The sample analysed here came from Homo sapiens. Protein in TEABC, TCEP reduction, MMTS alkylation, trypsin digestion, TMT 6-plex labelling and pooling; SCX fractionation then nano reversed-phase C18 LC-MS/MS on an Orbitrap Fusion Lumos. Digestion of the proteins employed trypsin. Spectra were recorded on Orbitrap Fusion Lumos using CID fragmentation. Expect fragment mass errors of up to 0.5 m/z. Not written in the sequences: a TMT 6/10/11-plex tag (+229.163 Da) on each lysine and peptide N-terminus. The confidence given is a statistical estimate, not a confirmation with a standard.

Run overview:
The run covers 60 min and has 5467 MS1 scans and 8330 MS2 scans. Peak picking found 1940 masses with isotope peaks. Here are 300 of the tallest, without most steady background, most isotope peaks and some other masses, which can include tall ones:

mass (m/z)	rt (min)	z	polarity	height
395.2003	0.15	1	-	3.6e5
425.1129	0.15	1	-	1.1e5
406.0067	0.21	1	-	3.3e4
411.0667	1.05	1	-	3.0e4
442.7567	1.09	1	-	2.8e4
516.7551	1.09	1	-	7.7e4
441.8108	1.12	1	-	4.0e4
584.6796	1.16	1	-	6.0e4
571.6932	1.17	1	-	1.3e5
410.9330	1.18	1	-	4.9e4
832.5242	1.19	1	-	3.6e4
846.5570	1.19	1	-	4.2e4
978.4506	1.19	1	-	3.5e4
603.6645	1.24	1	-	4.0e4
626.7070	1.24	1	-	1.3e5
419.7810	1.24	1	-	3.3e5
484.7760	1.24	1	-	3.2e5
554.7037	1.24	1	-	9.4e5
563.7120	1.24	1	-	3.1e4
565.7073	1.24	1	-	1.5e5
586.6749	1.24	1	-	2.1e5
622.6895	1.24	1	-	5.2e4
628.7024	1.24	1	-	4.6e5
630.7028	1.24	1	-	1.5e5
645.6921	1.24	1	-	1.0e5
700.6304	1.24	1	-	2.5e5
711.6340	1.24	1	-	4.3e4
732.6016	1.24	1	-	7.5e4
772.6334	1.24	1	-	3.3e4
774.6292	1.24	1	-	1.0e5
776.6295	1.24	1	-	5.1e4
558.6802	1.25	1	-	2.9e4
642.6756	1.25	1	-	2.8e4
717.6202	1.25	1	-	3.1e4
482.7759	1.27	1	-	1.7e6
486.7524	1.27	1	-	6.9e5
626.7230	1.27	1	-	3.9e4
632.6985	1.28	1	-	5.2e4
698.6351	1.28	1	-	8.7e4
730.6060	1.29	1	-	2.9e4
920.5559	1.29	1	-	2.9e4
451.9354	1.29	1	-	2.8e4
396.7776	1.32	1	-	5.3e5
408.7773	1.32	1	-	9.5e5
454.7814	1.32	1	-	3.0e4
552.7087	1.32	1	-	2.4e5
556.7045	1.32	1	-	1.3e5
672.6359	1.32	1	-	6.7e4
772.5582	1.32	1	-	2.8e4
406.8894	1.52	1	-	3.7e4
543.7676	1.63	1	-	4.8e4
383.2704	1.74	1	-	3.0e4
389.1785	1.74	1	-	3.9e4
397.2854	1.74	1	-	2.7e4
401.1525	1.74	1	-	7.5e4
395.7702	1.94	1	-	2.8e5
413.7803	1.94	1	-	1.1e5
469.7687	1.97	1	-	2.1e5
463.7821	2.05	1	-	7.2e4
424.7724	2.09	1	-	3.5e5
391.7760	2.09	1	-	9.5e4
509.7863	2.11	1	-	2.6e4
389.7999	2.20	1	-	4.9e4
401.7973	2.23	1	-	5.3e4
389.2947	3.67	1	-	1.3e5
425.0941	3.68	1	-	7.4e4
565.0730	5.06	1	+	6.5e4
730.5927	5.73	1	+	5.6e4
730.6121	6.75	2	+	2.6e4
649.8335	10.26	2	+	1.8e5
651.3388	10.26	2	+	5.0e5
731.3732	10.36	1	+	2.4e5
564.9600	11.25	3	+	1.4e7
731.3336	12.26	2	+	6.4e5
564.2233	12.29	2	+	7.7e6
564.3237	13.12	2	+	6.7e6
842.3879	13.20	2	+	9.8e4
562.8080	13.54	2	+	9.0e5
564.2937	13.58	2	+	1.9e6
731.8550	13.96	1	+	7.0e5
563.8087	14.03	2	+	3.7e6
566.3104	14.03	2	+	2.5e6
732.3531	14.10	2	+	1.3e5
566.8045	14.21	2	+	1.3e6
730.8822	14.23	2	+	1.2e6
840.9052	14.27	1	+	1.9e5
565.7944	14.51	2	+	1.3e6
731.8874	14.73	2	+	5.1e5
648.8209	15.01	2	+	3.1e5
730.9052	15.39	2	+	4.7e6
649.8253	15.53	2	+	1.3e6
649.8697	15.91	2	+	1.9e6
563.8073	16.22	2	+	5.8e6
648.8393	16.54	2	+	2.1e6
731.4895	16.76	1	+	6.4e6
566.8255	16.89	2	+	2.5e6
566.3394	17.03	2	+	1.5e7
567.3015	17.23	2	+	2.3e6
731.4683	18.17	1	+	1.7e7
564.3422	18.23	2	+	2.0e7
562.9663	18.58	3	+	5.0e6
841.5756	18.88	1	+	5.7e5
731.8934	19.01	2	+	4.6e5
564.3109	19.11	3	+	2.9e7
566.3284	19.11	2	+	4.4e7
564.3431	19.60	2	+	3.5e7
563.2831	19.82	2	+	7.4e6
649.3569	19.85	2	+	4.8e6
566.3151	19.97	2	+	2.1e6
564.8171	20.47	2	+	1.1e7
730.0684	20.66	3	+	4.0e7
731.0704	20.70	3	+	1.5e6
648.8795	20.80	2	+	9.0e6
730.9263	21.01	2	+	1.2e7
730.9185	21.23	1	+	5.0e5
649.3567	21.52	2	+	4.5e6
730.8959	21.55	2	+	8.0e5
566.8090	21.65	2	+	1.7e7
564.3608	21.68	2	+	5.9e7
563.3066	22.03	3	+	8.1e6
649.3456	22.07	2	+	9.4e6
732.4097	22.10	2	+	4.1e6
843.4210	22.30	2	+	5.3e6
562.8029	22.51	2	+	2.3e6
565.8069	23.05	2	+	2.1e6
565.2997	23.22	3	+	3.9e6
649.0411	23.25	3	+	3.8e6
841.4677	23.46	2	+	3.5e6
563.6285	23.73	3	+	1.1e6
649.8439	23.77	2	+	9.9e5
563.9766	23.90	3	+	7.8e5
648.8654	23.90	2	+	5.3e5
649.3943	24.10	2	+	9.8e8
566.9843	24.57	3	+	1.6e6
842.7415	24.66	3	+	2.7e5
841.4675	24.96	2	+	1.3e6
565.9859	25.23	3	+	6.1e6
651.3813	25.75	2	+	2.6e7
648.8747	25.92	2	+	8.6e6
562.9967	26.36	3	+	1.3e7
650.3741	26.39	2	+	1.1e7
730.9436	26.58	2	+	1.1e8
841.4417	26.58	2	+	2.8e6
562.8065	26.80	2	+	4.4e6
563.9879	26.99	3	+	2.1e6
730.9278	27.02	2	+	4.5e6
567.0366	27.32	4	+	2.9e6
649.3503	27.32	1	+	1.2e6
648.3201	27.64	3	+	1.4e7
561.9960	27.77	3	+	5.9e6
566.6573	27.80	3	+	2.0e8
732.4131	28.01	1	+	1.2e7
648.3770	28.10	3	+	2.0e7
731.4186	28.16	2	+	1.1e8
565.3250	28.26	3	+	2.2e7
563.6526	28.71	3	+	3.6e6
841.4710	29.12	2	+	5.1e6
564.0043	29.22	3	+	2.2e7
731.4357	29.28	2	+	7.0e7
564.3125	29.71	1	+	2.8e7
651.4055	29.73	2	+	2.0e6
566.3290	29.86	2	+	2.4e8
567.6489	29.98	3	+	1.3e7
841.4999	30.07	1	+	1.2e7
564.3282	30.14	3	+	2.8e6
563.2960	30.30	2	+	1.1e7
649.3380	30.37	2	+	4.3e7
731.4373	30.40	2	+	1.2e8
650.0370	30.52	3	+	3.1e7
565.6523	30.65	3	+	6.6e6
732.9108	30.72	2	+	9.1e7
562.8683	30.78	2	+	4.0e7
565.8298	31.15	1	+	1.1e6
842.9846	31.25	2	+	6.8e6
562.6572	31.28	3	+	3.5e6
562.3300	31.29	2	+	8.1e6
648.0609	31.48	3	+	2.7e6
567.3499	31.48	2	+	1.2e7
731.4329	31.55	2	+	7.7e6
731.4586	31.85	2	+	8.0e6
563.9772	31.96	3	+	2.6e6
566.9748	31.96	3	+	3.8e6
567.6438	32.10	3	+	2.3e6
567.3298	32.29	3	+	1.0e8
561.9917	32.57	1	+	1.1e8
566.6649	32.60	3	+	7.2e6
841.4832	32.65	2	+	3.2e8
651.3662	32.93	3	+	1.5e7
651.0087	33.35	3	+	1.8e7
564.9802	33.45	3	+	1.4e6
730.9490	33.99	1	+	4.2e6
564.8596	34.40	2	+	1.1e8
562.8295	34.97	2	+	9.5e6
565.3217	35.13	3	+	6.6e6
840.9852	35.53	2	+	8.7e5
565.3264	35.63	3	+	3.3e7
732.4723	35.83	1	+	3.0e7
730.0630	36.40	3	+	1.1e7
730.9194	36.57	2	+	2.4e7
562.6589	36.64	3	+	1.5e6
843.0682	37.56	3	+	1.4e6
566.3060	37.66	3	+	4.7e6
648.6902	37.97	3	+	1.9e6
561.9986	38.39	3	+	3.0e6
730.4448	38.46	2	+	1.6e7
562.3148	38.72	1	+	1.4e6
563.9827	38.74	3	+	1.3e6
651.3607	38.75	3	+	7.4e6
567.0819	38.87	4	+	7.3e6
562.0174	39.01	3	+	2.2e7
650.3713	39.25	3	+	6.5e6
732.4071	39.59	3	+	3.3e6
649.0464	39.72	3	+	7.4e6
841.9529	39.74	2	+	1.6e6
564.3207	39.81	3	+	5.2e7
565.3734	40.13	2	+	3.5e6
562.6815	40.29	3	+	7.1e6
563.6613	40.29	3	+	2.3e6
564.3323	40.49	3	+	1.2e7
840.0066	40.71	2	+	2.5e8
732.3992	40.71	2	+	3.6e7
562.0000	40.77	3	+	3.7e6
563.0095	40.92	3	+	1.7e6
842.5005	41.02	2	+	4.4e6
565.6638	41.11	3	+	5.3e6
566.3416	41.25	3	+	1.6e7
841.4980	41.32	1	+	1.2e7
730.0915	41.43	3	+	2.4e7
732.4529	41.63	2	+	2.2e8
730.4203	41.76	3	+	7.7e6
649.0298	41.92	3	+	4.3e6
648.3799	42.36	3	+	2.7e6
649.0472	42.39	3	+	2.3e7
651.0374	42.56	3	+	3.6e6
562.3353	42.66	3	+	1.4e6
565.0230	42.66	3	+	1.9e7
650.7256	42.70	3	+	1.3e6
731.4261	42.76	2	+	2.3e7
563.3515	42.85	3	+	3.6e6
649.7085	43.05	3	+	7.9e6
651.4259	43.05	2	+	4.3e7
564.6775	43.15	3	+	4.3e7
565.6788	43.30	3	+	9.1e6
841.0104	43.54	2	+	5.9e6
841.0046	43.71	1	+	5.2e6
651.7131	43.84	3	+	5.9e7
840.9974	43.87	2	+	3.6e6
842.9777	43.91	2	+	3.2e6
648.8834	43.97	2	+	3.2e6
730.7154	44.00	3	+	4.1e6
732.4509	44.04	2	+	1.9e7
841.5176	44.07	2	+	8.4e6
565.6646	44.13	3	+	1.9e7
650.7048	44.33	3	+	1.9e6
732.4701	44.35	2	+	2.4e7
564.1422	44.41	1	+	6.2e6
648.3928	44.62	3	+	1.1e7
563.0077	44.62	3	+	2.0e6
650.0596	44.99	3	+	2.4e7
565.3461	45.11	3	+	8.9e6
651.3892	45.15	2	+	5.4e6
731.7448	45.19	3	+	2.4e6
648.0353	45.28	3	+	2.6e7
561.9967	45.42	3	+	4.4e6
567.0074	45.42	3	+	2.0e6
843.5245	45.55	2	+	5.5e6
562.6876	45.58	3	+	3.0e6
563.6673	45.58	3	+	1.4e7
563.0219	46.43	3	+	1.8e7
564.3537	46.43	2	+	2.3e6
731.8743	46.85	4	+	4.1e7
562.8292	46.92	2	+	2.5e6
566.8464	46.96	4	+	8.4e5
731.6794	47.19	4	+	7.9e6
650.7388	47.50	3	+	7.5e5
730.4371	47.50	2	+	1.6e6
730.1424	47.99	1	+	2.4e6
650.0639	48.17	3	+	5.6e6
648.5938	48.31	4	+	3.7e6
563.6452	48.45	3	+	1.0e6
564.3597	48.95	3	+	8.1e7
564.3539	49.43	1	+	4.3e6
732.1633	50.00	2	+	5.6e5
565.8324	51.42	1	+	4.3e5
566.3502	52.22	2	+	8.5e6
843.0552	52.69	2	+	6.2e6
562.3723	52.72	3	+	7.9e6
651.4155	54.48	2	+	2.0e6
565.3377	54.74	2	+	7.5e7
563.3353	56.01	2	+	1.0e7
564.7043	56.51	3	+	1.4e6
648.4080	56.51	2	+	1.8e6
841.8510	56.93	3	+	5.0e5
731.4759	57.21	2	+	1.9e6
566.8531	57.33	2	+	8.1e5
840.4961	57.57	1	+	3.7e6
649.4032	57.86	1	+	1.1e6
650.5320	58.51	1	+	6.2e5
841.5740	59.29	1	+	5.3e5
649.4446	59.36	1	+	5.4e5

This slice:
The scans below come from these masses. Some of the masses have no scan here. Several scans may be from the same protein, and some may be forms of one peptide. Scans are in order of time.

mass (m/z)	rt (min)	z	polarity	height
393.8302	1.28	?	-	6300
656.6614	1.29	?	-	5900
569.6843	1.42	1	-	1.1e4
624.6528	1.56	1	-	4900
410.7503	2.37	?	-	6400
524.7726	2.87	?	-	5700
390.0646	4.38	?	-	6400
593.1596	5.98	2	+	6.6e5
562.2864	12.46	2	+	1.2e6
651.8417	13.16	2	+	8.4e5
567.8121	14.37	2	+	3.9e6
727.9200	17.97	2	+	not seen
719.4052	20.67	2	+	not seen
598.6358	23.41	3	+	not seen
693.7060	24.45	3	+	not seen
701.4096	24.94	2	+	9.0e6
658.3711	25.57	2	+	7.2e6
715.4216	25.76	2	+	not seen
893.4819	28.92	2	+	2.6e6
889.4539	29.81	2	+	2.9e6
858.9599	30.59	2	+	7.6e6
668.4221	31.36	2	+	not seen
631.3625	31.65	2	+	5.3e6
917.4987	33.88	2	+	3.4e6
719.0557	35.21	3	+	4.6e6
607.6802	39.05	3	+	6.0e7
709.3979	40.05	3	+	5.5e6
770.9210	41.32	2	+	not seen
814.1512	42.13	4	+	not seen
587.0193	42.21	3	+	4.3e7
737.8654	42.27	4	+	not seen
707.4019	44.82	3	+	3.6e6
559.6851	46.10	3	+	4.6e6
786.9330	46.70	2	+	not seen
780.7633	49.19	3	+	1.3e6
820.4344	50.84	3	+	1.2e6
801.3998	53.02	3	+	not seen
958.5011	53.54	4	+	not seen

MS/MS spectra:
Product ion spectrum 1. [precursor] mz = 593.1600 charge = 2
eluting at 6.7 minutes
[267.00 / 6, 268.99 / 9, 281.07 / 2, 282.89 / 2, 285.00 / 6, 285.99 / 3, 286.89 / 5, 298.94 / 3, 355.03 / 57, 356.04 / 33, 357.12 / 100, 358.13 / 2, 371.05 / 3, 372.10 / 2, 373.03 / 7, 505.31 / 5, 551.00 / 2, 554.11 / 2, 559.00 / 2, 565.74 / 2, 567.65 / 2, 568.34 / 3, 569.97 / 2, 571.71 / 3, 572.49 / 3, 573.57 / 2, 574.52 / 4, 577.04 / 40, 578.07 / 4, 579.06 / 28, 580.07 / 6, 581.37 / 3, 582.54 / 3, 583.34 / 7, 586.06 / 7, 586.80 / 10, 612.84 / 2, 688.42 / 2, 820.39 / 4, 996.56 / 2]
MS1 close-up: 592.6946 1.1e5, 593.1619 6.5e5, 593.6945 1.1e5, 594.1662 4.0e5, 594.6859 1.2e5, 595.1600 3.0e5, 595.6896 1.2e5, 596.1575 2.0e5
Best candidate: no confident match

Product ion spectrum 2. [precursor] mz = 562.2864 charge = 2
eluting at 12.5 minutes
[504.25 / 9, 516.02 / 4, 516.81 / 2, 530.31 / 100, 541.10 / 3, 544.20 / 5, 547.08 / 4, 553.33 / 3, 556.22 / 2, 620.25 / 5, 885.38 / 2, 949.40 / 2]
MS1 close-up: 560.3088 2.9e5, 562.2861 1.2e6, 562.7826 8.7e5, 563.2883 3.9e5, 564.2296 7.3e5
Best candidate: GM(ox)EGSLER
How sure: good
Next best: none found
From: Zinc finger protein 438 (ZNF438, Q7Z4V0)
Annotation: 504.25 = y4 | 620.25 = b4 | 949.40 = b7 | 544.20 = y5-NH3 | 553.33 = prec-H2O(2+)

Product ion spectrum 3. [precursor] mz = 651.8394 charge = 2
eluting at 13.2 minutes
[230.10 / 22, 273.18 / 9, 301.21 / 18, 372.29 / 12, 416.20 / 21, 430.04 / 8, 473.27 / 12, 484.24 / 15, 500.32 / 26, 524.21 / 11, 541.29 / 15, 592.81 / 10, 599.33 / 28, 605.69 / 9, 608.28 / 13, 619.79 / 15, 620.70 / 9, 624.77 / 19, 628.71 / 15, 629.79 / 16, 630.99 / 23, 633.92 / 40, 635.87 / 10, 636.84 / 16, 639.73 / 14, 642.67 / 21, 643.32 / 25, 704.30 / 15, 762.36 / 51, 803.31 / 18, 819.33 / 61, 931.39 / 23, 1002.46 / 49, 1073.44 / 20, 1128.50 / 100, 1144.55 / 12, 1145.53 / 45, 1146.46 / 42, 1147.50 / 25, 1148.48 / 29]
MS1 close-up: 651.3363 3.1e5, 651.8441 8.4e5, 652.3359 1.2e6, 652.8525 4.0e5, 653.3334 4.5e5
Best candidate: AAQVM(diox)GPPDR
How sure: good
Next best: none found
From: Far upstream element-binding protein 3 (FUBP3, Q96I24)
Annotation: 484.24 = y4 | 541.29 = y5 | 704.30 = y6 | 803.31 = y7 | 931.39 = y8 | 1002.46 = y9 | 301.21 = b1 | 372.29 = b2 | 500.32 = b3 | 599.33 = b4 | 762.36 = b5 | 819.33 = b6 | 1128.50 = b9 | 524.21 = y5-NH3 | 273.18 = a1 | 642.67 = prec-H2O(2+)

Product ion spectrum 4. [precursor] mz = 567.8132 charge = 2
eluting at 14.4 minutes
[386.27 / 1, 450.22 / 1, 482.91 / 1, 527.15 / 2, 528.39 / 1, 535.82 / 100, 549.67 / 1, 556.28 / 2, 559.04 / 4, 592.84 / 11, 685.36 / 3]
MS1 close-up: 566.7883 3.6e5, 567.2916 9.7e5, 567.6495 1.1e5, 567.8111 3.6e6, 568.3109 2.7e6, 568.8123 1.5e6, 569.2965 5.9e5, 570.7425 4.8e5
Best candidate: NLVEM(ox)QR
How sure: good
Next best: none found
From: WD repeat and coiled-coil-containing protein (WDCP, Q9H6R7)
Annotation: 450.22 = y3 | 556.28 = b3 | 685.36 = b4 | 559.04 = prec-H2O(2+)

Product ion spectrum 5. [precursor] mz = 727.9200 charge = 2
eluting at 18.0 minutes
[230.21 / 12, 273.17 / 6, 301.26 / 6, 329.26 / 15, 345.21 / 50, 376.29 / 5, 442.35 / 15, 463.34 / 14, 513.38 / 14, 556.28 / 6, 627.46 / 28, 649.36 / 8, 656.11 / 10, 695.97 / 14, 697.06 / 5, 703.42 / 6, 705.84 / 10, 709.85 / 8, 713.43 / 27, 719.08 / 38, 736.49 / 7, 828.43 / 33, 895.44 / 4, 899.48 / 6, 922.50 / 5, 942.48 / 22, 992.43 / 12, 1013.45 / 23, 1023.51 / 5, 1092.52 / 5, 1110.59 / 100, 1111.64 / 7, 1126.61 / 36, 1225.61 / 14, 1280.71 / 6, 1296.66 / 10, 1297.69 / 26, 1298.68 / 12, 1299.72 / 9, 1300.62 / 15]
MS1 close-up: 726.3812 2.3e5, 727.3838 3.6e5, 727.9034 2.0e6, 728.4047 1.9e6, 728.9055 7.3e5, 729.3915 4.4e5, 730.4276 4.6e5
Best candidate: VLANPGNSQVAR
How sure: firm
Next best: none found
From: Importin subunit beta-1 (KPNB1, Q14974)
Annotation: 345.21 = y3 | 828.43 = y8 | 942.48 = y9 | 1013.45 = y10 | 1126.61 = y11 | 329.26 = b1 | 442.35 = b2 | 513.38 = b3 | 627.46 = b4 | 895.44 = b7 | 1110.59 = b9 | 1280.71 = b11 | 713.43 = y7-H2O | 1092.52 = b9-H2O | 301.26 = a1 | 719.08 = prec-H2O(2+) | 1111.64 = b9+i

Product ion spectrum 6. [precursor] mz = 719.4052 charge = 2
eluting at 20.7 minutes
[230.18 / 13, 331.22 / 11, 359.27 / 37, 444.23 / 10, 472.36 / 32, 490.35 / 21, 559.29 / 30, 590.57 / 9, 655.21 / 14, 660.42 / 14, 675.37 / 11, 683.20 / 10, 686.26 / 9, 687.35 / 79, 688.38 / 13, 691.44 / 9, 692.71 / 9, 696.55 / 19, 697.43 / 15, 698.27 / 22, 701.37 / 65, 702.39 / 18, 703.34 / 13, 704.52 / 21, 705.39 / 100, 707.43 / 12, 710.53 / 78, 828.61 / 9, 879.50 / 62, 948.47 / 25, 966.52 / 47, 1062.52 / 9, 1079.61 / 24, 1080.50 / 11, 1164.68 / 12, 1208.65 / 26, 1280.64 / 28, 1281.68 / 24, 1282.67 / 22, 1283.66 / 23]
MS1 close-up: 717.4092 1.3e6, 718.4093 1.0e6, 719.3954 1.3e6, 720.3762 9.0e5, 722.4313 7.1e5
Best candidate: EISPYENK
How sure: firm
Next best: none found
From: Outer kinetochore KNL1 complex subunit KNL1 (KNL1, Q8NG31)
Annotation: 490.35 = y2 | 879.50 = y5 | 966.52 = y6 | 1079.61 = y7 | 359.27 = b1 | 559.29 = b3 | 948.47 = b6 | 1062.52 = b7 | 331.22 = a1 | 444.23 = a2 | 472.36 = b2 or y2-H2O | 710.53 = prec-H2O(2+) | 1080.50 = y7+i

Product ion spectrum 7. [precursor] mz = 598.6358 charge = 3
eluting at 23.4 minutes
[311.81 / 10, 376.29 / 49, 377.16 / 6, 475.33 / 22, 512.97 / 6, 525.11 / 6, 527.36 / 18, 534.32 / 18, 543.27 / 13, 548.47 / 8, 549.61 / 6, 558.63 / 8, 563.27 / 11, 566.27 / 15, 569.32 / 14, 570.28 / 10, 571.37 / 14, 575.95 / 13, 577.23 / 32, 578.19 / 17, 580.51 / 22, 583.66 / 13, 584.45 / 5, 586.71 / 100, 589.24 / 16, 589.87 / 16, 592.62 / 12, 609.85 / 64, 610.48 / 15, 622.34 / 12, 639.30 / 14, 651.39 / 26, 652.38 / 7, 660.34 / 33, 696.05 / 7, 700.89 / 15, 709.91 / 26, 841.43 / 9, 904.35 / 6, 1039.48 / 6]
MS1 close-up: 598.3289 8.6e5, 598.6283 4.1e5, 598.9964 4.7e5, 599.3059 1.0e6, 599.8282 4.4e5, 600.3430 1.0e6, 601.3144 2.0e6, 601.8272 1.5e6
Best candidate: YM(diox)VWSDEM(ox)VK
How sure: good
Next best: none found
From: GDP-fucose protein O-fucosyltransferase 1 (POFUT1, Q9H488)
Annotation: 376.29 = y1 | 475.33 = y2 | 622.34 = y3 | 311.81 = y3(2+) | 841.43 = b4 | 586.71 = b7(2+) | 660.34 = b8(2+) | 709.91 = b9(2+) | 651.39 = b8-H2O(2+) | 592.62 = prec-H2O(3+) | 377.16 = y1+i

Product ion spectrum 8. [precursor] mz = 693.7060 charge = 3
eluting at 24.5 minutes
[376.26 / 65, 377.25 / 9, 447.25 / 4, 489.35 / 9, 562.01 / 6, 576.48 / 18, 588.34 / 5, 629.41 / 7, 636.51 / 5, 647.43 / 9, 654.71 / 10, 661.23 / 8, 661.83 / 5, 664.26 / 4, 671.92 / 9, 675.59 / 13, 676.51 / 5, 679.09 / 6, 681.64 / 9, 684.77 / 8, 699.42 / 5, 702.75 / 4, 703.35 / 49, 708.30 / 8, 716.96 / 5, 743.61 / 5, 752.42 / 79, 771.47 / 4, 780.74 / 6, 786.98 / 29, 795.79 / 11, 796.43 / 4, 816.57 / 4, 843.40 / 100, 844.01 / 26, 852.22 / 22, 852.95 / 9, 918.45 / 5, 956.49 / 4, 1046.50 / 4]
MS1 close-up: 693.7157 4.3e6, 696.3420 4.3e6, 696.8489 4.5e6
Best candidate: M(ox)TETPIQEEQASIK
How sure: firm
Next best: none found
From: Ran-binding protein 10 (RANBP10, Q6VN20)
Annotation: 376.26 = y1 | 489.35 = y2 | 576.48 = y3 | 647.43 = y4 | 708.30 = b4 | 918.45 = b6 | 1046.50 = b7 | 588.34 = b8(2+) | 716.96 = b10(2+) | 752.42 = b11(2+) | 795.79 = b12(2+) | 786.98 = b12-H2O(2+) | 843.40 = b13-H2O(2+) | 852.22 = y13(2+) or b13(2+)

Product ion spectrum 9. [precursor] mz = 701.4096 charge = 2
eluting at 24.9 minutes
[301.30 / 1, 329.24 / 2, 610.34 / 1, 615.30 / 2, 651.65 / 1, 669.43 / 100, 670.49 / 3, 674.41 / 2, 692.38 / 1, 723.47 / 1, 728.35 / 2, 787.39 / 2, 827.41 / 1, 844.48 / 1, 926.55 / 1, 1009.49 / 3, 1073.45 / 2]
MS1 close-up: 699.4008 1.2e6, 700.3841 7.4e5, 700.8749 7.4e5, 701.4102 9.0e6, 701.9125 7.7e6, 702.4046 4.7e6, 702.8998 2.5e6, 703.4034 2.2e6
Best candidate: VM(ox)VVLGPQTGR
How sure: good
Next best: none found
From: G-patch domain and KOW motifs-containing protein (GPKOW, Q92917)
Annotation: 615.30 = y6 | 329.24 = b1 | 674.41 = b4 | 844.48 = b6

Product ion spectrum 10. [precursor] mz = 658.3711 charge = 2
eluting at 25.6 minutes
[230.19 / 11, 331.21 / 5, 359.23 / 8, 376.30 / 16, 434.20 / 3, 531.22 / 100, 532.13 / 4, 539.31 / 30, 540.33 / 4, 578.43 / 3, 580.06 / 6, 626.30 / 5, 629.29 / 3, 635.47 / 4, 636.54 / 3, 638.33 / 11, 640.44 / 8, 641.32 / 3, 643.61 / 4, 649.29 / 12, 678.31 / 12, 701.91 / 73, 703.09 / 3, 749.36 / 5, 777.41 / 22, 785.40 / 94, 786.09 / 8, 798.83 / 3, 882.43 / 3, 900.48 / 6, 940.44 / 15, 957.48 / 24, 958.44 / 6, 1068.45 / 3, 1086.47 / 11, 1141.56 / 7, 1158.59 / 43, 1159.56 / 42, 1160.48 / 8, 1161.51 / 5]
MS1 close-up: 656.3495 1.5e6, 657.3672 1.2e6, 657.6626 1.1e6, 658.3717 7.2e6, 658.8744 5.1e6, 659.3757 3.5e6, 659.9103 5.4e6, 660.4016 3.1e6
Best candidate: EGDFVYK
How sure: firm
Next best: none found
From: SAM and SH3 domain-containing protein 1 (SASH1, O94885)
Annotation: 376.30 = y1 | 539.31 = y2 | 638.33 = y3 | 785.40 = y4 | 900.48 = y5 | 957.48 = y6 | 359.23 = b1 | 531.22 = b3 | 678.31 = b4 | 777.41 = b5 | 940.44 = b6 | 882.43 = y5-H2O | 331.21 = a1 | 749.36 = a5 | 649.29 = prec-H2O(2+) | 532.13 = b3+i | 540.33 = y2+i | 958.44 = y6+i

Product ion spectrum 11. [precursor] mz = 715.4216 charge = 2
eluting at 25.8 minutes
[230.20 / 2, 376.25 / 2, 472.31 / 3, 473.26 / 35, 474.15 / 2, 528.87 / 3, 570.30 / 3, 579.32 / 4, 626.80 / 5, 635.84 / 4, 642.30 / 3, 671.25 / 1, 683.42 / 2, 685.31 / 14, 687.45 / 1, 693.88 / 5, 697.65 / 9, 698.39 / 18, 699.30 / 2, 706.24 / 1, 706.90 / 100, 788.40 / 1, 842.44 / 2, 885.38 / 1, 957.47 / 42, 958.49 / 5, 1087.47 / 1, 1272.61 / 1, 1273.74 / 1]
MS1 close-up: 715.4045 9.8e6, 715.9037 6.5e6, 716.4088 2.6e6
Best candidate: IEGIAEDPK
How sure: firm
Next best: none found
From: Consortin (CNST, Q6PJW8)
Annotation: 376.25 = y1 | 473.26 = y2 | 472.31 = b2 | 642.30 = b4 | 842.44 = b6 | 957.47 = b7 | 570.30 = y3-H2O | 685.31 = a5 | 474.15 = y2+i

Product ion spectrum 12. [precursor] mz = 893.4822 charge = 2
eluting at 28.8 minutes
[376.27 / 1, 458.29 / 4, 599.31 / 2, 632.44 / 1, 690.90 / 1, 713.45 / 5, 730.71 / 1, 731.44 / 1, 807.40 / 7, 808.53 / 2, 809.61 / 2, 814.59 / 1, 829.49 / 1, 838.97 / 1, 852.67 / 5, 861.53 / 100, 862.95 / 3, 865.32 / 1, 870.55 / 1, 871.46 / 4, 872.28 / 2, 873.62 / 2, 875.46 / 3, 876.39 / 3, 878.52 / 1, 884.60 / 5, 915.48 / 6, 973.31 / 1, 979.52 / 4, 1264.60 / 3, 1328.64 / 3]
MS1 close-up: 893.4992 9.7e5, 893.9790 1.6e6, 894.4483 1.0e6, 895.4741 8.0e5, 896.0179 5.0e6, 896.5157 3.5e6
Best candidate: LDFSDTM(ox)VQQK
How sure: firm
Next best: none found
From: Serine/threonine-protein kinase N2 (PKN2, Q16513)
Annotation: 376.27 = y1 | 632.44 = y3 | 731.44 = y4 | 979.52 = y6 | 1328.64 = y9 | 458.29 = b2 | 807.40 = b5 | 713.45 = y4-H2O | 861.53 = y5-NH3 | 1264.60 = b9-H2O | 884.60 = prec-H2O(2+) | 808.53 = b5+i

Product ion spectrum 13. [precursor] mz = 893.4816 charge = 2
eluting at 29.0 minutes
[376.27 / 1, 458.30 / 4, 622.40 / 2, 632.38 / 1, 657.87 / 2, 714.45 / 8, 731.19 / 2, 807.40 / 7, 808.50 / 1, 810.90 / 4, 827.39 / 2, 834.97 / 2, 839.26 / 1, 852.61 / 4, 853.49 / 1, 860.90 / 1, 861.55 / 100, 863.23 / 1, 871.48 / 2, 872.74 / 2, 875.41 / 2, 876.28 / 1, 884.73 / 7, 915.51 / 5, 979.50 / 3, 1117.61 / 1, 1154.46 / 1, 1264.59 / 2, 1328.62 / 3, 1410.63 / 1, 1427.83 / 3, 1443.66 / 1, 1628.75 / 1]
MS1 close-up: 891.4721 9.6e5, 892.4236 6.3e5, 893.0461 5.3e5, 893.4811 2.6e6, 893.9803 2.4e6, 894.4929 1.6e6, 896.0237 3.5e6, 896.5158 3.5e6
Same precursor as scan 12 and at about the same time. Shared peaks include that scan's b2, b5, y1, y3, y6 and y9.
Best candidate: LDFSDTM(ox)VQQK
How sure: firm
Next best: none found
From: Serine/threonine-protein kinase N2 (PKN2, Q16513)
Annotation: 376.27 = y1 | 632.38 = y3 | 979.50 = y6 | 1328.62 = y9 | 458.30 = b2 | 807.40 = b5 | 1410.63 = b10 | 714.45 = y4-NH3 | 861.55 = y5-NH3 | 1264.59 = b9-H2O | 884.73 = prec-H2O(2+) | 808.50 = b5+i

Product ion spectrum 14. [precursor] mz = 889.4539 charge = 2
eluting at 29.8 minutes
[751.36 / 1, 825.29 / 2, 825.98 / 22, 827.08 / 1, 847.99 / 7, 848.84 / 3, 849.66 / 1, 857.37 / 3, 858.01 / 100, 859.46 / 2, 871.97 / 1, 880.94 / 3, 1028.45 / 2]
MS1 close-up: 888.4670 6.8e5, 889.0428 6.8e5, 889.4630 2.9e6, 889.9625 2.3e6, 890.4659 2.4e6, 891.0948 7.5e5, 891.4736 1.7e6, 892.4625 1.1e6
Best candidate: YM(ox)VWSDEM(ox)VK
How sure: tentative
Next best: none found
From: GDP-fucose protein O-fucosyltransferase 1 (POFUT1, Q9H488), if the peptide is right
Annotation: 825.29 = b4

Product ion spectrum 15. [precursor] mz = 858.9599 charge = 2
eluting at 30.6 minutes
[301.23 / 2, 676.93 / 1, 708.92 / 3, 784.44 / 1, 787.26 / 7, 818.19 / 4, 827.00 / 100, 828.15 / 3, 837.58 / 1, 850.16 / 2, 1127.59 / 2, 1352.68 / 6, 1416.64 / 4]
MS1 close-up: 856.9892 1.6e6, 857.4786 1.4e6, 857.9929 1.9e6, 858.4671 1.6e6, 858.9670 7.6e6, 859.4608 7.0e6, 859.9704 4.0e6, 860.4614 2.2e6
Best candidate: APQM(ox)NINIATWGR
How sure: good
Next best: none found
From: Serine/threonine-protein kinase N2 (PKN2, Q16513)
Annotation: 1416.64 = y12 | 708.92 = y12(2+) | 301.23 = b1 | 787.26 = b5 | 1127.59 = b8

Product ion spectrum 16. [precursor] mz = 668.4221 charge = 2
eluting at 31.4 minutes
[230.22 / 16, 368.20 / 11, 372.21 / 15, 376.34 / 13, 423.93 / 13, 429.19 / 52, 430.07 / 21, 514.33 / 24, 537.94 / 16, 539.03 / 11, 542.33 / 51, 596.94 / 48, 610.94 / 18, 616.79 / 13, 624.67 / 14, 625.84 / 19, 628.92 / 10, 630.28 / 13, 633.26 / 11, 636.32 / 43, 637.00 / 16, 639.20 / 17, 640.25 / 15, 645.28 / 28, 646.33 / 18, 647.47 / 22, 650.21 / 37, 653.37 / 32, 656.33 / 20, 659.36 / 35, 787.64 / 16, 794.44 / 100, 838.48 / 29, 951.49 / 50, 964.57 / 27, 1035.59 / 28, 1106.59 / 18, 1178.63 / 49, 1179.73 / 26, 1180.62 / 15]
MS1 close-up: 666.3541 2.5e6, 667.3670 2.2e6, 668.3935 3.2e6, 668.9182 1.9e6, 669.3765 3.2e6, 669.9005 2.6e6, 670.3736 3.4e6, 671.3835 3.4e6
Best candidate: AAGLPGAALPLR
How sure: firm
Next best: none found
From: B-cell lymphoma 3 protein (BCL3, P20749)
Annotation: 794.44 = y8 | 964.57 = y10 | 1035.59 = y11 | 372.21 = b2 | 429.19 = b3 | 542.33 = b4 | 838.48 = b8 | 951.49 = b9 | 368.20 = y3-NH3 | 514.33 = a4 | 659.36 = prec-H2O(2+) | 430.07 = b3+i

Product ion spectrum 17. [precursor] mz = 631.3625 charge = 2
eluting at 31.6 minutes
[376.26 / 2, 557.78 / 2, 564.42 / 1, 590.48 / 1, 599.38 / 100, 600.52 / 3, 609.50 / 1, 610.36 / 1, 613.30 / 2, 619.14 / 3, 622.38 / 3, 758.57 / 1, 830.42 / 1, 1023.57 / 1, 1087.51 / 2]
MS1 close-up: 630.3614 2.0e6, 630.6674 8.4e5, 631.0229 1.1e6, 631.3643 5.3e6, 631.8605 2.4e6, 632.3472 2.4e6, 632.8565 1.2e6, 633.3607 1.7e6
Best candidate: LM(ox)NLLQER
How sure: good
Next best: none found
From: Cytospin-B (SPECC1, Q5M775)
Annotation: 622.38 = prec-H2O(2+)

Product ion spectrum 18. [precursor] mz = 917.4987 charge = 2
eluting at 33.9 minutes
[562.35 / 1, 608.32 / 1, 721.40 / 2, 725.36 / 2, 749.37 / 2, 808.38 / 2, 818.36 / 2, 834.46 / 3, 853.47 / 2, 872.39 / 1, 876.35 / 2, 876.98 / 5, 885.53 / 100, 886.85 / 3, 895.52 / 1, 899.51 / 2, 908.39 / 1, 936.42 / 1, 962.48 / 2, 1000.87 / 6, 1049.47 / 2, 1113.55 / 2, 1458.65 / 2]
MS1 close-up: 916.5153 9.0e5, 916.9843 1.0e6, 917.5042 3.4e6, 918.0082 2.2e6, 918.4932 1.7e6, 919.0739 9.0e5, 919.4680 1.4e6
Best candidate: YNTILQM(ox)YGEK
How sure: good
Next best: none found
From: TATA element modulatory factor (TMF1, P82094)
Annotation: 562.35 = y3 | 725.36 = y4 | 1113.55 = y7 | 608.32 = b3 | 721.40 = b4 | 834.46 = b5 | 962.48 = b6 | 1458.65 = b10

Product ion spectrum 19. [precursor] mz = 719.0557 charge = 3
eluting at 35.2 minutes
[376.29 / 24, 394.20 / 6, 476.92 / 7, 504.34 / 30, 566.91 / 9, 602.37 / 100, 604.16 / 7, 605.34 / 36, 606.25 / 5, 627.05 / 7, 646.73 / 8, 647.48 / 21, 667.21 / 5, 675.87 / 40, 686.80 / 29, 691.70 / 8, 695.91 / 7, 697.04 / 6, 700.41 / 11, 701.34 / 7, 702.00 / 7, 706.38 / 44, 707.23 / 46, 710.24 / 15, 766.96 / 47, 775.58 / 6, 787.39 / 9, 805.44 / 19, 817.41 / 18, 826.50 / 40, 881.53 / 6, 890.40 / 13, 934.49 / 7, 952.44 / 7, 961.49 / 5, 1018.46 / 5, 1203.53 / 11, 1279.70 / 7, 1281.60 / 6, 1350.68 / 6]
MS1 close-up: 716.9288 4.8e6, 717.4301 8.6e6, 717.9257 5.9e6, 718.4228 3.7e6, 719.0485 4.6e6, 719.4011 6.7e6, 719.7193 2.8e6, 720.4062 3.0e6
Best candidate: VGELM(ox)DQNAFSLTQK
How sure: firm
Next best: none found
From: General transcription factor IIH subunit 5 (GTF2H5, Q6ZYL4)
Annotation: 376.29 = y1 | 504.34 = y2 | 605.34 = y3 | 805.44 = y5 | 952.44 = y6 | 476.92 = y6(2+) | 890.40 = b6 | 1018.46 = b7 | 566.91 = b8(2+) | 1203.53 = b9 | 602.37 = b9(2+) | 1350.68 = b10 | 675.87 = b10(2+) | 826.50 = b13(2+) | 700.41 = y4-H2O | 787.39 = y5-H2O | 934.49 = y6-H2O | 710.24 = b11-H2O(2+) | 766.96 = b12-H2O(2+) | 817.41 = b13-H2O(2+) | 881.53 = b14-H2O(2+) | 606.25 = y3+i | 701.34 = y4-H2O+i

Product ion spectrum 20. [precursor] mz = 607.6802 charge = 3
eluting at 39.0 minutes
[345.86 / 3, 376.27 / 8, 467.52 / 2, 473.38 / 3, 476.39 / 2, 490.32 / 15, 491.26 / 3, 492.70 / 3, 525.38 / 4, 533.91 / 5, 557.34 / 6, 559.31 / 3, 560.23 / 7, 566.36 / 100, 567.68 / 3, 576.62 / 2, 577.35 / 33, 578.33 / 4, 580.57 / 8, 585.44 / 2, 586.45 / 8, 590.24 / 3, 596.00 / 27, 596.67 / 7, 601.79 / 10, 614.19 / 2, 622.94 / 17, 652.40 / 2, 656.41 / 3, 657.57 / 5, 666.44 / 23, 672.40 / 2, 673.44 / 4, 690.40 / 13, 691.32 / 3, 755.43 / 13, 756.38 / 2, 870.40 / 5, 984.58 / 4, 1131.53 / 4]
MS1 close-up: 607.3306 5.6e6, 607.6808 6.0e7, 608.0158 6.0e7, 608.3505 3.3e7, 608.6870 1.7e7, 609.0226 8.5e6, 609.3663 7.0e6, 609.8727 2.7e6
Best candidate: LIEAVDNM(ox)LSNK
How sure: firm
Next best: none found
From: EH domain-containing protein 4 (EHD4, Q9H223)
Annotation: 376.27 = y1 | 490.32 = y2 | 577.35 = y3 | 690.40 = y4 | 345.86 = y4(2+) | 476.39 = y6(2+) | 533.91 = y7(2+) | 585.44 = b3 | 656.41 = b4 | 755.43 = b5 | 870.40 = b6 | 984.58 = b7 | 492.70 = b7(2+) | 1131.53 = b8 | 566.36 = b8(2+) | 622.94 = b9(2+) | 666.44 = b10(2+) | 473.38 = y2-NH3 | 559.31 = y3-H2O | 673.44 = y4-NH3 | 601.79 = prec-H2O(3+) | 491.26 = y2+i | 578.33 = y3+i | 691.32 = y4+i | 756.38 = b5+i

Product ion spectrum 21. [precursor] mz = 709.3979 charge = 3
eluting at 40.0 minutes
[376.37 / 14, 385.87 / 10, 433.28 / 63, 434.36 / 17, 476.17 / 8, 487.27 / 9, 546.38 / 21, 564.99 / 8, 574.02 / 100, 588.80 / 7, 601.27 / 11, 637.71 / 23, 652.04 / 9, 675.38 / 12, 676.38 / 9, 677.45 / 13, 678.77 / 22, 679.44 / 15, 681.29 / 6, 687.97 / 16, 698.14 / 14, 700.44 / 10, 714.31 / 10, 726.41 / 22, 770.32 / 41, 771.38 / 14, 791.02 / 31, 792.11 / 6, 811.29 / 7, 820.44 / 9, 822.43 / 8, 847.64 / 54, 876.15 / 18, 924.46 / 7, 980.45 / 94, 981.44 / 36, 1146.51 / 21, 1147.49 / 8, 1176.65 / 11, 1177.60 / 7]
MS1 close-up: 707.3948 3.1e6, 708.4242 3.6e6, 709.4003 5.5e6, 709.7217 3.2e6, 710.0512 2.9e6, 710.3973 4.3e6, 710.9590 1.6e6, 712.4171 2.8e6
Best candidate: EQPWPLPVQM(ox)ELGK
How sure: firm
Next best: none found
From: DNA-directed RNA polymerase, mitochondrial (POLRMT, O00411)
Annotation: 376.37 = y1 | 433.28 = y2 | 546.38 = y3 | 675.38 = y4 | 822.43 = y5 | 1146.51 = y8 | 574.02 = y8(2+) | 678.77 = y10(2+) | 820.44 = y12(2+) | 487.27 = b2 | 770.32 = b4 | 385.87 = b4(2+) | 980.45 = b6 | 1176.65 = b8 | 588.80 = b8(2+) | 726.41 = b10(2+) | 791.02 = b11(2+) | 847.64 = b12(2+) | 564.99 = y8-H2O(2+) | 811.29 = y12-H2O(2+) | 876.15 = b13(2+) or y13-NH3(2+) | 434.36 = y2+i | 771.38 = b4+i | 981.44 = b6+i | 1147.49 = y8+i | 1177.60 = b8+i

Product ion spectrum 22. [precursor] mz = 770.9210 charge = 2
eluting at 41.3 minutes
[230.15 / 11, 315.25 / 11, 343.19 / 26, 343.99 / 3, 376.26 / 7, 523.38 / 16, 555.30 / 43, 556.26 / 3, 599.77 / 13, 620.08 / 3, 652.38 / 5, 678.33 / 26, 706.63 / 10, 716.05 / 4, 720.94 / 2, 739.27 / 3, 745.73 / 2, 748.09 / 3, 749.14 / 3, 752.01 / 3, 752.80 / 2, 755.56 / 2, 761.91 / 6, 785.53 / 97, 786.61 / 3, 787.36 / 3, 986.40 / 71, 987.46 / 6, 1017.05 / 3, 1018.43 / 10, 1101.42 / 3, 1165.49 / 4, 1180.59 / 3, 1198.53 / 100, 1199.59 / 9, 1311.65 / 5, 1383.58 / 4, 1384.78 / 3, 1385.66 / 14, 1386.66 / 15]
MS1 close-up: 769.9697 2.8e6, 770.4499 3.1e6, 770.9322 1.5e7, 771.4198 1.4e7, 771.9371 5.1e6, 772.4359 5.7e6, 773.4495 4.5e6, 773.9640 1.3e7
Best candidate: unknown

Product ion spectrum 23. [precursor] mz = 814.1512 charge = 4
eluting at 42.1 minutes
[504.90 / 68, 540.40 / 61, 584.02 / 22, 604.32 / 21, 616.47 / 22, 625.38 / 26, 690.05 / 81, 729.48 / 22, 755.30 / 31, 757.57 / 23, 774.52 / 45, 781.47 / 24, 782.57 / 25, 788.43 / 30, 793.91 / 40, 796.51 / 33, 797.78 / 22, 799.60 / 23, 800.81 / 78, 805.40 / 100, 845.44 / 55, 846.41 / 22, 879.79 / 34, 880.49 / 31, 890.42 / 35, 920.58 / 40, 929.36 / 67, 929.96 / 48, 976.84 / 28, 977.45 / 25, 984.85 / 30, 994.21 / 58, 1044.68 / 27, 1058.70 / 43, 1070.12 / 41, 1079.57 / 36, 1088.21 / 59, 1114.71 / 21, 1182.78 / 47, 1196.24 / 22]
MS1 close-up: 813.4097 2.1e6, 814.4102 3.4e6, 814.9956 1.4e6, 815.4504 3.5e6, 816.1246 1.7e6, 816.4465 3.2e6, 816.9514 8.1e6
Best candidate: NIFLQYASTEVDGERYM(ox)TPEDFVQR
How sure: firm
Next best: none found
From: Electrogenic aspartate/glutamate antiporter SLC25A12, mitochondrial (SLC25A12, O75746)
Annotation: 890.42 = y7 | 729.48 = y11(2+) | 793.91 = y12(2+) | 879.79 = y14(2+) | 929.36 = y15(2+) | 994.21 = y16(2+) | 1044.68 = y17(2+) | 1088.21 = y18(2+) | 604.32 = b3 | 845.44 = b5 | 1079.57 = b7 | 584.02 = b8(2+) | 976.84 = b15(2+) | 1058.70 = b16(2+) | 1182.78 = b18(2+) | 1114.71 = y19-H2O(2+) | 1196.24 = y20-H2O(2+) | 846.41 = b5+i

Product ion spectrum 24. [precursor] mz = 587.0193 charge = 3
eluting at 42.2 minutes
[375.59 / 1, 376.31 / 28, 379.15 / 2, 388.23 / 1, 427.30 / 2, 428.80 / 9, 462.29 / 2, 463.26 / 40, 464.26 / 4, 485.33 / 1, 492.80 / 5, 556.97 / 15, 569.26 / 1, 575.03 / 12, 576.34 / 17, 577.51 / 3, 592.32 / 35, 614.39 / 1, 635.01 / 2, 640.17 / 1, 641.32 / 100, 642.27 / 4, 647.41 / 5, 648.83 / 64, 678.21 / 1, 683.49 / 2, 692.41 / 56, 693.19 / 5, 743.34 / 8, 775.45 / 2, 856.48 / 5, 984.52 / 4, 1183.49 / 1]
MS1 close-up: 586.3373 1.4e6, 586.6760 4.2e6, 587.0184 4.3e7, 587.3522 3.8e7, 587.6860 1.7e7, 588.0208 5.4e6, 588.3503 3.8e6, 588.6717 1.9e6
Best candidate: GVVQ(deam)ELQQAISK
How sure: firm
Next best: none found
From: Elongation factor 1-delta (EEF1D, P29692)
Annotation: 376.31 = y1 | 463.26 = y2 | 576.34 = y3 | 647.41 = y4 | 775.45 = y5 | 485.33 = b3 | 743.34 = b5 | 856.48 = b6 | 428.80 = b6(2+) | 984.52 = b7 | 492.80 = b7(2+) | 556.97 = b8(2+) | 592.32 = b9(2+) | 648.83 = b10(2+) | 692.41 = b11(2+) | 464.26 = y2+i | 577.51 = y3+i

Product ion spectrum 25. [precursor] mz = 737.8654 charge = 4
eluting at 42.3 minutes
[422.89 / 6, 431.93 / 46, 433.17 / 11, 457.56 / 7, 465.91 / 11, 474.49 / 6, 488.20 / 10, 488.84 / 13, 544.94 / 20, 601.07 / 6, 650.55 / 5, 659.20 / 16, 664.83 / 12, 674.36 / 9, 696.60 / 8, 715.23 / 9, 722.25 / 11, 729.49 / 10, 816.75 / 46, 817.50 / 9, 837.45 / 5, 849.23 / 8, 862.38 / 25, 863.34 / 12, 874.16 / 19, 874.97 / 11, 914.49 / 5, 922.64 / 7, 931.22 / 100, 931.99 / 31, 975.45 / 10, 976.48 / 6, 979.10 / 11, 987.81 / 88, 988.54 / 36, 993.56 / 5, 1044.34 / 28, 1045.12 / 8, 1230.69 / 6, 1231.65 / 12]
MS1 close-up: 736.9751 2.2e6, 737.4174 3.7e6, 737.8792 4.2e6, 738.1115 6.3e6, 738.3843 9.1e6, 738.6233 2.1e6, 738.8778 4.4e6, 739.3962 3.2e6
Best candidate: EIENM(ox)ILNDPDFQHEDLNFLTR
How sure: good
Next best: none found
From: Peroxisomal acyl-coenzyme A oxidase 1 (ACOX1, Q15067)
Annotation: 816.75 = y13(2+) | 874.16 = y14(2+) | 931.22 = y15(2+) | 987.81 = y16(2+) | 1044.34 = y17(2+) | 696.60 = y17(3+) | 601.07 = b3 | 715.23 = b4 | 862.38 = b5 | 431.93 = b5(2+) | 975.45 = b6 | 488.20 = b6(2+) | 544.94 = y13(3+) or b7(2+) | 863.34 = b5+i | 976.48 = b6+i

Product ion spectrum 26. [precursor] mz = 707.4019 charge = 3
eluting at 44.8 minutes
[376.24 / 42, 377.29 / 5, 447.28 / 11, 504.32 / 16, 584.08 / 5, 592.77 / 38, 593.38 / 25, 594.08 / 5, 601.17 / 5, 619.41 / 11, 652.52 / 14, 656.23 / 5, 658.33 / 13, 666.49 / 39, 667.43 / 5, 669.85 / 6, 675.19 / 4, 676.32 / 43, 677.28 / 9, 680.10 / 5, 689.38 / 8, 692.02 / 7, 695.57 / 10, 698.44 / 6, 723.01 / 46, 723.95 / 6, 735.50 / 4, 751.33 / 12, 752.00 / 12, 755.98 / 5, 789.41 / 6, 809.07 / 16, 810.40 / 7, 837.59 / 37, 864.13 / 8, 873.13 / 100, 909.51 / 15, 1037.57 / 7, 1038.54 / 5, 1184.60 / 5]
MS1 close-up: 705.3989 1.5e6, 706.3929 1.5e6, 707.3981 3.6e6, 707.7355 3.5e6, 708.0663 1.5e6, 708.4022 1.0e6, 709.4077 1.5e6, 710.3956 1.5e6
Best candidate: LAGPQ(deam)LVQM(ox)FIGDGAK
How sure: good
Next best: none found
From: 26S proteasome regulatory subunit 6A (PSMC3, P17980)
Annotation: 376.24 = y1 | 447.28 = y2 | 504.32 = y3 | 619.41 = y4 | 676.32 = y5 | 789.41 = y6 | 810.40 = b6 | 909.51 = b7 | 1037.57 = b8 | 1184.60 = b9 | 592.77 = b9(2+) | 666.49 = b10(2+) | 723.01 = b11(2+) | 751.33 = b12(2+) | 809.07 = b13(2+) | 837.59 = b14(2+) | 873.13 = b15(2+) | 658.33 = y5-H2O | 864.13 = b15-H2O(2+) | 377.29 = y1+i | 677.28 = y5+i | 1038.54 = b8+i

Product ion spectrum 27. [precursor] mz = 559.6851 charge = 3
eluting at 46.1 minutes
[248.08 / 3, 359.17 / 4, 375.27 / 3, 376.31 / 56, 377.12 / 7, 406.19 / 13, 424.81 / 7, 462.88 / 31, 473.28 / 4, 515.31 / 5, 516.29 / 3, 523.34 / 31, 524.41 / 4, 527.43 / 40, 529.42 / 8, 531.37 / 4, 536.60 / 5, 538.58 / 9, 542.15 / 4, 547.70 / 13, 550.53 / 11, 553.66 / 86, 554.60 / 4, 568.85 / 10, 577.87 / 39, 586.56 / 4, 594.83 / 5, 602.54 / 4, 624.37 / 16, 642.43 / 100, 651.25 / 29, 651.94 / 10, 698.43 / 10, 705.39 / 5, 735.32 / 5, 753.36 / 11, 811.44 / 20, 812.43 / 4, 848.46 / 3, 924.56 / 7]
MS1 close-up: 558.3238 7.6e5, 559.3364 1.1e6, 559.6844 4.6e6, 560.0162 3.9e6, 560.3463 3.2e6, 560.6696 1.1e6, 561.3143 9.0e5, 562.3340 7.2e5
Best candidate: LGANILLETFK
How sure: firm
Next best: none found
From: Fanconi anemia group I protein (FANCI, Q9NVI1)
Annotation: 376.31 = y1 | 523.34 = y2 | 624.37 = y3 | 753.36 = y4 | 698.43 = b5 | 811.44 = b6 | 406.19 = b6(2+) | 924.56 = b7 | 462.88 = b7(2+) | 527.43 = b8(2+) | 577.87 = b9(2+) | 651.25 = b10(2+) | 735.32 = y4-H2O | 848.46 = y5-H2O | 424.81 = y5-H2O(2+) | 594.83 = y8-H2O(2+) | 568.85 = b9-H2O(2+) | 642.43 = b10-H2O(2+) | 553.66 = prec-H2O(3+) | 377.12 = y1+i | 524.41 = y2+i | 812.43 = b6+i

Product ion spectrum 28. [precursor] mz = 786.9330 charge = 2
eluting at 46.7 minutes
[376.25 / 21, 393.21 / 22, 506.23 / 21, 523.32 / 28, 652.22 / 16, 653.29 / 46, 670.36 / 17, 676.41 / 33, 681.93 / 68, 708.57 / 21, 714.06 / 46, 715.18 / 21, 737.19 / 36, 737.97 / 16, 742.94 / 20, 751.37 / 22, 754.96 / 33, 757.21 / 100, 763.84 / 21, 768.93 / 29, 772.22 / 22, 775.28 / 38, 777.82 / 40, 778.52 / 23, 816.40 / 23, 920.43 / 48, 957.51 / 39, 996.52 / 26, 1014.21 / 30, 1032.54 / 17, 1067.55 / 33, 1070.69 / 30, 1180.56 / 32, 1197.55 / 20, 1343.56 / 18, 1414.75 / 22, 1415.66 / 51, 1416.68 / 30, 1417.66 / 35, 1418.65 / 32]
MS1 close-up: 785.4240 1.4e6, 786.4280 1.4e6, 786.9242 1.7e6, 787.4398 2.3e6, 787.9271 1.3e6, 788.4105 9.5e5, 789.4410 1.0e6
Best candidate: M(diox)LFYSFFK
How sure: good
Next best: none found
From: U6 snRNA-associated Sm-like protein LSm2 (LSM2, Q9Y333)
Annotation: 376.25 = y1 | 523.32 = y2 | 670.36 = y3 | 757.21 = y4 | 920.43 = y5 | 1067.55 = y6 | 1180.56 = y7 | 393.21 = b1 | 506.23 = b2 | 653.29 = b3 | 816.40 = b4 | 1197.55 = b7 | 1032.54 = b6-H2O | 777.82 = prec-H2O(2+)

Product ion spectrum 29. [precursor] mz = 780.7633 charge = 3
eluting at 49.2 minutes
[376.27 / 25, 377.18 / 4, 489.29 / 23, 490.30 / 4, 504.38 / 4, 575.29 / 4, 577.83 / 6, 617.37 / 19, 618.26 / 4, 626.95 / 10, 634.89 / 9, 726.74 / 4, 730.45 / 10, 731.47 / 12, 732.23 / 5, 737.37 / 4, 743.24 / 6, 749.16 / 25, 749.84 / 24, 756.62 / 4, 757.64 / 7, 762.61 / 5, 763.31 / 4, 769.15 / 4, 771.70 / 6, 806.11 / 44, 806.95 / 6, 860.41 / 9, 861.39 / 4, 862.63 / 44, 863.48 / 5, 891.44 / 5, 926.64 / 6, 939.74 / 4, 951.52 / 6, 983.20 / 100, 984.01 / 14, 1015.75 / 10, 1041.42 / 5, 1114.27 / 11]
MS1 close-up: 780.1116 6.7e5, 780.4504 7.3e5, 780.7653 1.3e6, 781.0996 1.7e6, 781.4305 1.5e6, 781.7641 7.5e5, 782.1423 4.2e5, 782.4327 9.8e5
Best candidate: M(ox)VVDAVMM(diox)LDDLLQLK
How sure: speculative
Next best: M(ox)VVDAVM(diox)MLDDLLQLK (speculative)
The peaks do not settle the modification site.
From: T-complex protein 1 subunit eta (CCT7, Q99832), if the peptide is right
Annotation for the leading candidate: 376.27 = y1 | 489.29 = y2 | 617.37 = y3 | 730.45 = y4 | 377.18 = b1 | 575.29 = b3 | 860.41 = b6 | 577.83 = b8(2+) | 749.16 = b11(2+) | 806.11 = b12(2+) | 862.63 = b13(2+) | 926.64 = b14(2+) | 983.20 = b15(2+) | 490.30 = y2+i | 618.26 = y3+i | 861.39 = b6+i

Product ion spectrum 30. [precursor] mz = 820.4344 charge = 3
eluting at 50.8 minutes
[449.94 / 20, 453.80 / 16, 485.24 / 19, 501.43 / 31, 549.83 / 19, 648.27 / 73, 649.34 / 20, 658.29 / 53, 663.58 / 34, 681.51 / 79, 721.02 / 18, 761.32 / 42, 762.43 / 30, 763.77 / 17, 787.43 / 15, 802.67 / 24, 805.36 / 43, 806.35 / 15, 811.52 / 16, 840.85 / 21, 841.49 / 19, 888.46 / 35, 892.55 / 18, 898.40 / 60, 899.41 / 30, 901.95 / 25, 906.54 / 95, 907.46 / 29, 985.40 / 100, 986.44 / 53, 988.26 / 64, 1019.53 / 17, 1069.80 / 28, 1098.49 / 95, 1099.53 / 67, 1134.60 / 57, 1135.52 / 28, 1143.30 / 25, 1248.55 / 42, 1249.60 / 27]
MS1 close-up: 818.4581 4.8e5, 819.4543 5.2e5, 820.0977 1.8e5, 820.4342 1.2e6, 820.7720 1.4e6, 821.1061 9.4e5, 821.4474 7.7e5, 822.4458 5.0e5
Best candidate: ALEDFTLDNILSHIYYFR
How sure: firm
Next best: none found
From: DNA repair protein RAD51 homolog 3 (RAD51C, O43502)
Annotation: 485.24 = y3 | 648.27 = y4 | 761.32 = y5 | 898.40 = y6 | 449.94 = y6(2+) | 985.40 = y7 | 1098.49 = y8 | 549.83 = y8(2+) | 663.58 = y10(2+) | 721.02 = y11(2+) | 901.95 = y14(2+) | 658.29 = b4 | 805.36 = b5 | 453.80 = b6(2+) | 1019.53 = b7 | 1134.60 = b8 | 1248.55 = b9 | 681.51 = b10(2+) | 906.54 = b14(2+) | 988.26 = b15(2+) | 1069.80 = b16(2+) | 1143.30 = b17(2+) | 892.55 = y14-H2O(2+) | 787.43 = b5-H2O | 840.85 = b13-H2O(2+) | 649.34 = y4+i | 806.35 = b5+i | 899.41 = y6+i | 986.44 = y7+i | 1099.53 = y8+i | 1135.52 = b8+i | 1249.60 = b9+i

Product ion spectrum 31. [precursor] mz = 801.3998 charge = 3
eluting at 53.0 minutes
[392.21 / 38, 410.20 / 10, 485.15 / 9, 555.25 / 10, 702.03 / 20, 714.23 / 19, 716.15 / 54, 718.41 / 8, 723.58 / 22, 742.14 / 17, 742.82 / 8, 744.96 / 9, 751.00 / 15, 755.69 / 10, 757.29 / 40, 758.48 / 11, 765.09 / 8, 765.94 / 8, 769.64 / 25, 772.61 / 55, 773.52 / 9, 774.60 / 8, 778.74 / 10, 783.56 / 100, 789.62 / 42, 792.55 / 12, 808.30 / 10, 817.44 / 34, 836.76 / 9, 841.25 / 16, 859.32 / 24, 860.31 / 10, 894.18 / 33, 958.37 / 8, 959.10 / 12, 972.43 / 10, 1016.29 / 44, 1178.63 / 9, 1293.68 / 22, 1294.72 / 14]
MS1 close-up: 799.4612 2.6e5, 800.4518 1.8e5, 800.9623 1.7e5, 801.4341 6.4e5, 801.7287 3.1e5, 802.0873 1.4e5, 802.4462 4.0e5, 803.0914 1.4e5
Best candidate: VEFILSFIDHIAGDEDHTD
How sure: firm
Next best: none found
From: Importin subunit beta-1 (KPNB1, Q14974)
Annotation: 859.32 = y8 | 972.43 = y9 | 555.25 = y10(2+) | 742.82 = y13(2+) | 718.41 = b4 | 1178.63 = b8 | 1293.68 = b9 | 716.15 = b10(2+) | 772.61 = b11(2+) | 808.30 = b12(2+) | 836.76 = b13(2+) | 894.18 = b14(2+) | 958.37 = b15(2+) | 1016.29 = b16(2+) | 723.58 = b17(3+) | 757.29 = b18(3+) | 841.25 = y8-H2O | 860.31 = y8+i | 1294.72 = b9+i

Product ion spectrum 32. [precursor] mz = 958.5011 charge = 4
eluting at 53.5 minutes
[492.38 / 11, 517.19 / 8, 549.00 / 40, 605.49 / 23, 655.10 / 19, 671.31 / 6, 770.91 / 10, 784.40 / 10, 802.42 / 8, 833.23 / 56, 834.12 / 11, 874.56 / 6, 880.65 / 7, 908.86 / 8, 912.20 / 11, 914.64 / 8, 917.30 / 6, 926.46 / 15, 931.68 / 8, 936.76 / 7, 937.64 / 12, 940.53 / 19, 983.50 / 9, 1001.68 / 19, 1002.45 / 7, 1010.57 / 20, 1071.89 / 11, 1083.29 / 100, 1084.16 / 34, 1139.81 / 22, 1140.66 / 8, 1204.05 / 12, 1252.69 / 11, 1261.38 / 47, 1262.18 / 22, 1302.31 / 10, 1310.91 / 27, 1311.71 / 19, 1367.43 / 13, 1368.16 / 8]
Best candidate: ASEPGLAQLLVDQIYEN(deam)AMIAAGLVDDPRAM(ox)VGR with an M+1 precursor
How sure: fair
Next best: ASEPGLAQLLVDQ(deam)IYENAMIAAGLVDDPRAM(ox)VGR with an M+1 precursor (speculative)
From: Heat shock protein 75 kDa, mitochondrial (TRAP1, Q12931)
Annotation for the leading candidate: 802.42 = y7 | 917.30 = y8 | 937.64 = y18(2+) | 1083.29 = y20(2+) | 1204.05 = y22(2+) | 1261.38 = y23(2+) | 874.56 = y24(3+) | 1368.16 = y25(2+) | 912.20 = y25(3+) | 517.19 = b3 | 671.31 = b5 | 784.40 = b6 | 983.50 = b8 | 492.38 = b8(2+) | 605.49 = b10(2+) | 655.10 = b11(2+) | 833.23 = b14(2+) | 914.64 = b15(2+) | 1071.89 = b18(2+) | 1252.69 = y23-H2O(2+) | 1302.31 = y24-H2O(2+) | 549.00 = y5 or b9(2+)

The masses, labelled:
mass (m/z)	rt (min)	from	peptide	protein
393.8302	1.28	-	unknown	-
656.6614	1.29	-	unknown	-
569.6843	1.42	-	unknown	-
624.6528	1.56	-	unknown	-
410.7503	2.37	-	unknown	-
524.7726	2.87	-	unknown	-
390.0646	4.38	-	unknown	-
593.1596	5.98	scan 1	unknown	-
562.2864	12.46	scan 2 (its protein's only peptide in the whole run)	GM(ox)EGSLER	ZNF438 (rests on one peptide)
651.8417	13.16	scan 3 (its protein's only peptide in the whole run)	AAQVM(diox)GPPDR	FUBP3 (rests on one peptide)
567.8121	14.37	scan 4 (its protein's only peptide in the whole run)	NLVEM(ox)QR	WDCP (rests on one peptide)
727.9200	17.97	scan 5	VLANPGNSQVAR	KPNB1
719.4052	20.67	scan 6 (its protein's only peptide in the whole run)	EISPYENK	KNL1 (rests on one peptide)
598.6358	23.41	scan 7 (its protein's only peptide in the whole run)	YM(diox)VWSDEM(ox)VK	POFUT1 (rests on one peptide)
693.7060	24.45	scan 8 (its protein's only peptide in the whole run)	M(ox)TETPIQEEQASIK	RANBP10 (rests on one peptide)
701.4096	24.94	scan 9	VM(ox)VVLGPQTGR	GPKOW
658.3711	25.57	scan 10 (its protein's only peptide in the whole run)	EGDFVYK	SASH1 (rests on one peptide)
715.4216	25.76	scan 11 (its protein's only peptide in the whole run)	IEGIAEDPK	CNST (rests on one peptide)
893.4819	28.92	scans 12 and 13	LDFSDTM(ox)VQQK	PKN2
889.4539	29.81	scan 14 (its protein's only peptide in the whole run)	YM(ox)VWSDEM(ox)VK (uncertain)	POFUT1, if the peptide is right (rests on one peptide)
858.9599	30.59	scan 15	APQM(ox)NINIATWGR	PKN2
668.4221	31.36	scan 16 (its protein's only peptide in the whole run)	AAGLPGAALPLR	BCL3 (rests on one peptide)
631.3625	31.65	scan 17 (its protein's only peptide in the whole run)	LM(ox)NLLQER	SPECC1 (rests on one peptide)
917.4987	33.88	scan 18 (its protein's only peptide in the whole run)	YNTILQM(ox)YGEK	TMF1 (rests on one peptide)
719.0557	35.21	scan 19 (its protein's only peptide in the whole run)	VGELM(ox)DQNAFSLTQK	GTF2H5 (rests on one peptide)
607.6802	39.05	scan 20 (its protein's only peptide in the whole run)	LIEAVDNM(ox)LSNK	EHD4 (rests on one peptide)
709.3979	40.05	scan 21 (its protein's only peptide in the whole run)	EQPWPLPVQM(ox)ELGK	POLRMT (rests on one peptide)
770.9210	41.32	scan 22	unknown	-
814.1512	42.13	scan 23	NIFLQYASTEVDGERYM(ox)TPEDFVQR	SLC25A12
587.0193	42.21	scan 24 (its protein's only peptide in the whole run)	GVVQ(deam)ELQQAISK	EEF1D (rests on one peptide)
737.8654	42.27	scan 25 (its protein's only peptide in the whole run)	EIENM(ox)ILNDPDFQHEDLNFLTR	ACOX1 (rests on one peptide)
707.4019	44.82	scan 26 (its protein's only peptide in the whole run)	LAGPQ(deam)LVQM(ox)FIGDGAK	PSMC3 (rests on one peptide)
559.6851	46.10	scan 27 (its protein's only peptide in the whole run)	LGANILLETFK	FANCI (rests on one peptide)
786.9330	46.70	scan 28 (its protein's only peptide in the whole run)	M(diox)LFYSFFK	LSM2 (rests on one peptide)
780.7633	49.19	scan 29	M(ox)VVDAVMM(diox)LDDLLQLK (only a guess)	CCT7, if the peptide is right
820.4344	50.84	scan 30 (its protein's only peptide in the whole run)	ALEDFTLDNILSHIYYFR	RAD51C (rests on one peptide)
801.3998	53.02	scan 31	VEFILSFIDHIAGDEDHTD	KPNB1
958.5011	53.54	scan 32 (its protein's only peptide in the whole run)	ASEPGLAQLLVDQIYEN(deam)AMIAAGLVDDPRAM(ox)VGR with an M+1 precursor (uncertain)	TRAP1 (rests on one peptide)

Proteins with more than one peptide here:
- Scans 5 and 31: 2 peptides of Importin subunit beta-1 (KPNB1, Q14974). These scans cover residues 43-54 and 794-812 of its 876 residues.
- Scans 12, 13 and 15: 2 peptides of Serine/threonine-protein kinase N2 (PKN2, Q16513). These scans cover residues 34-44 and 507-519 of its 984 residues.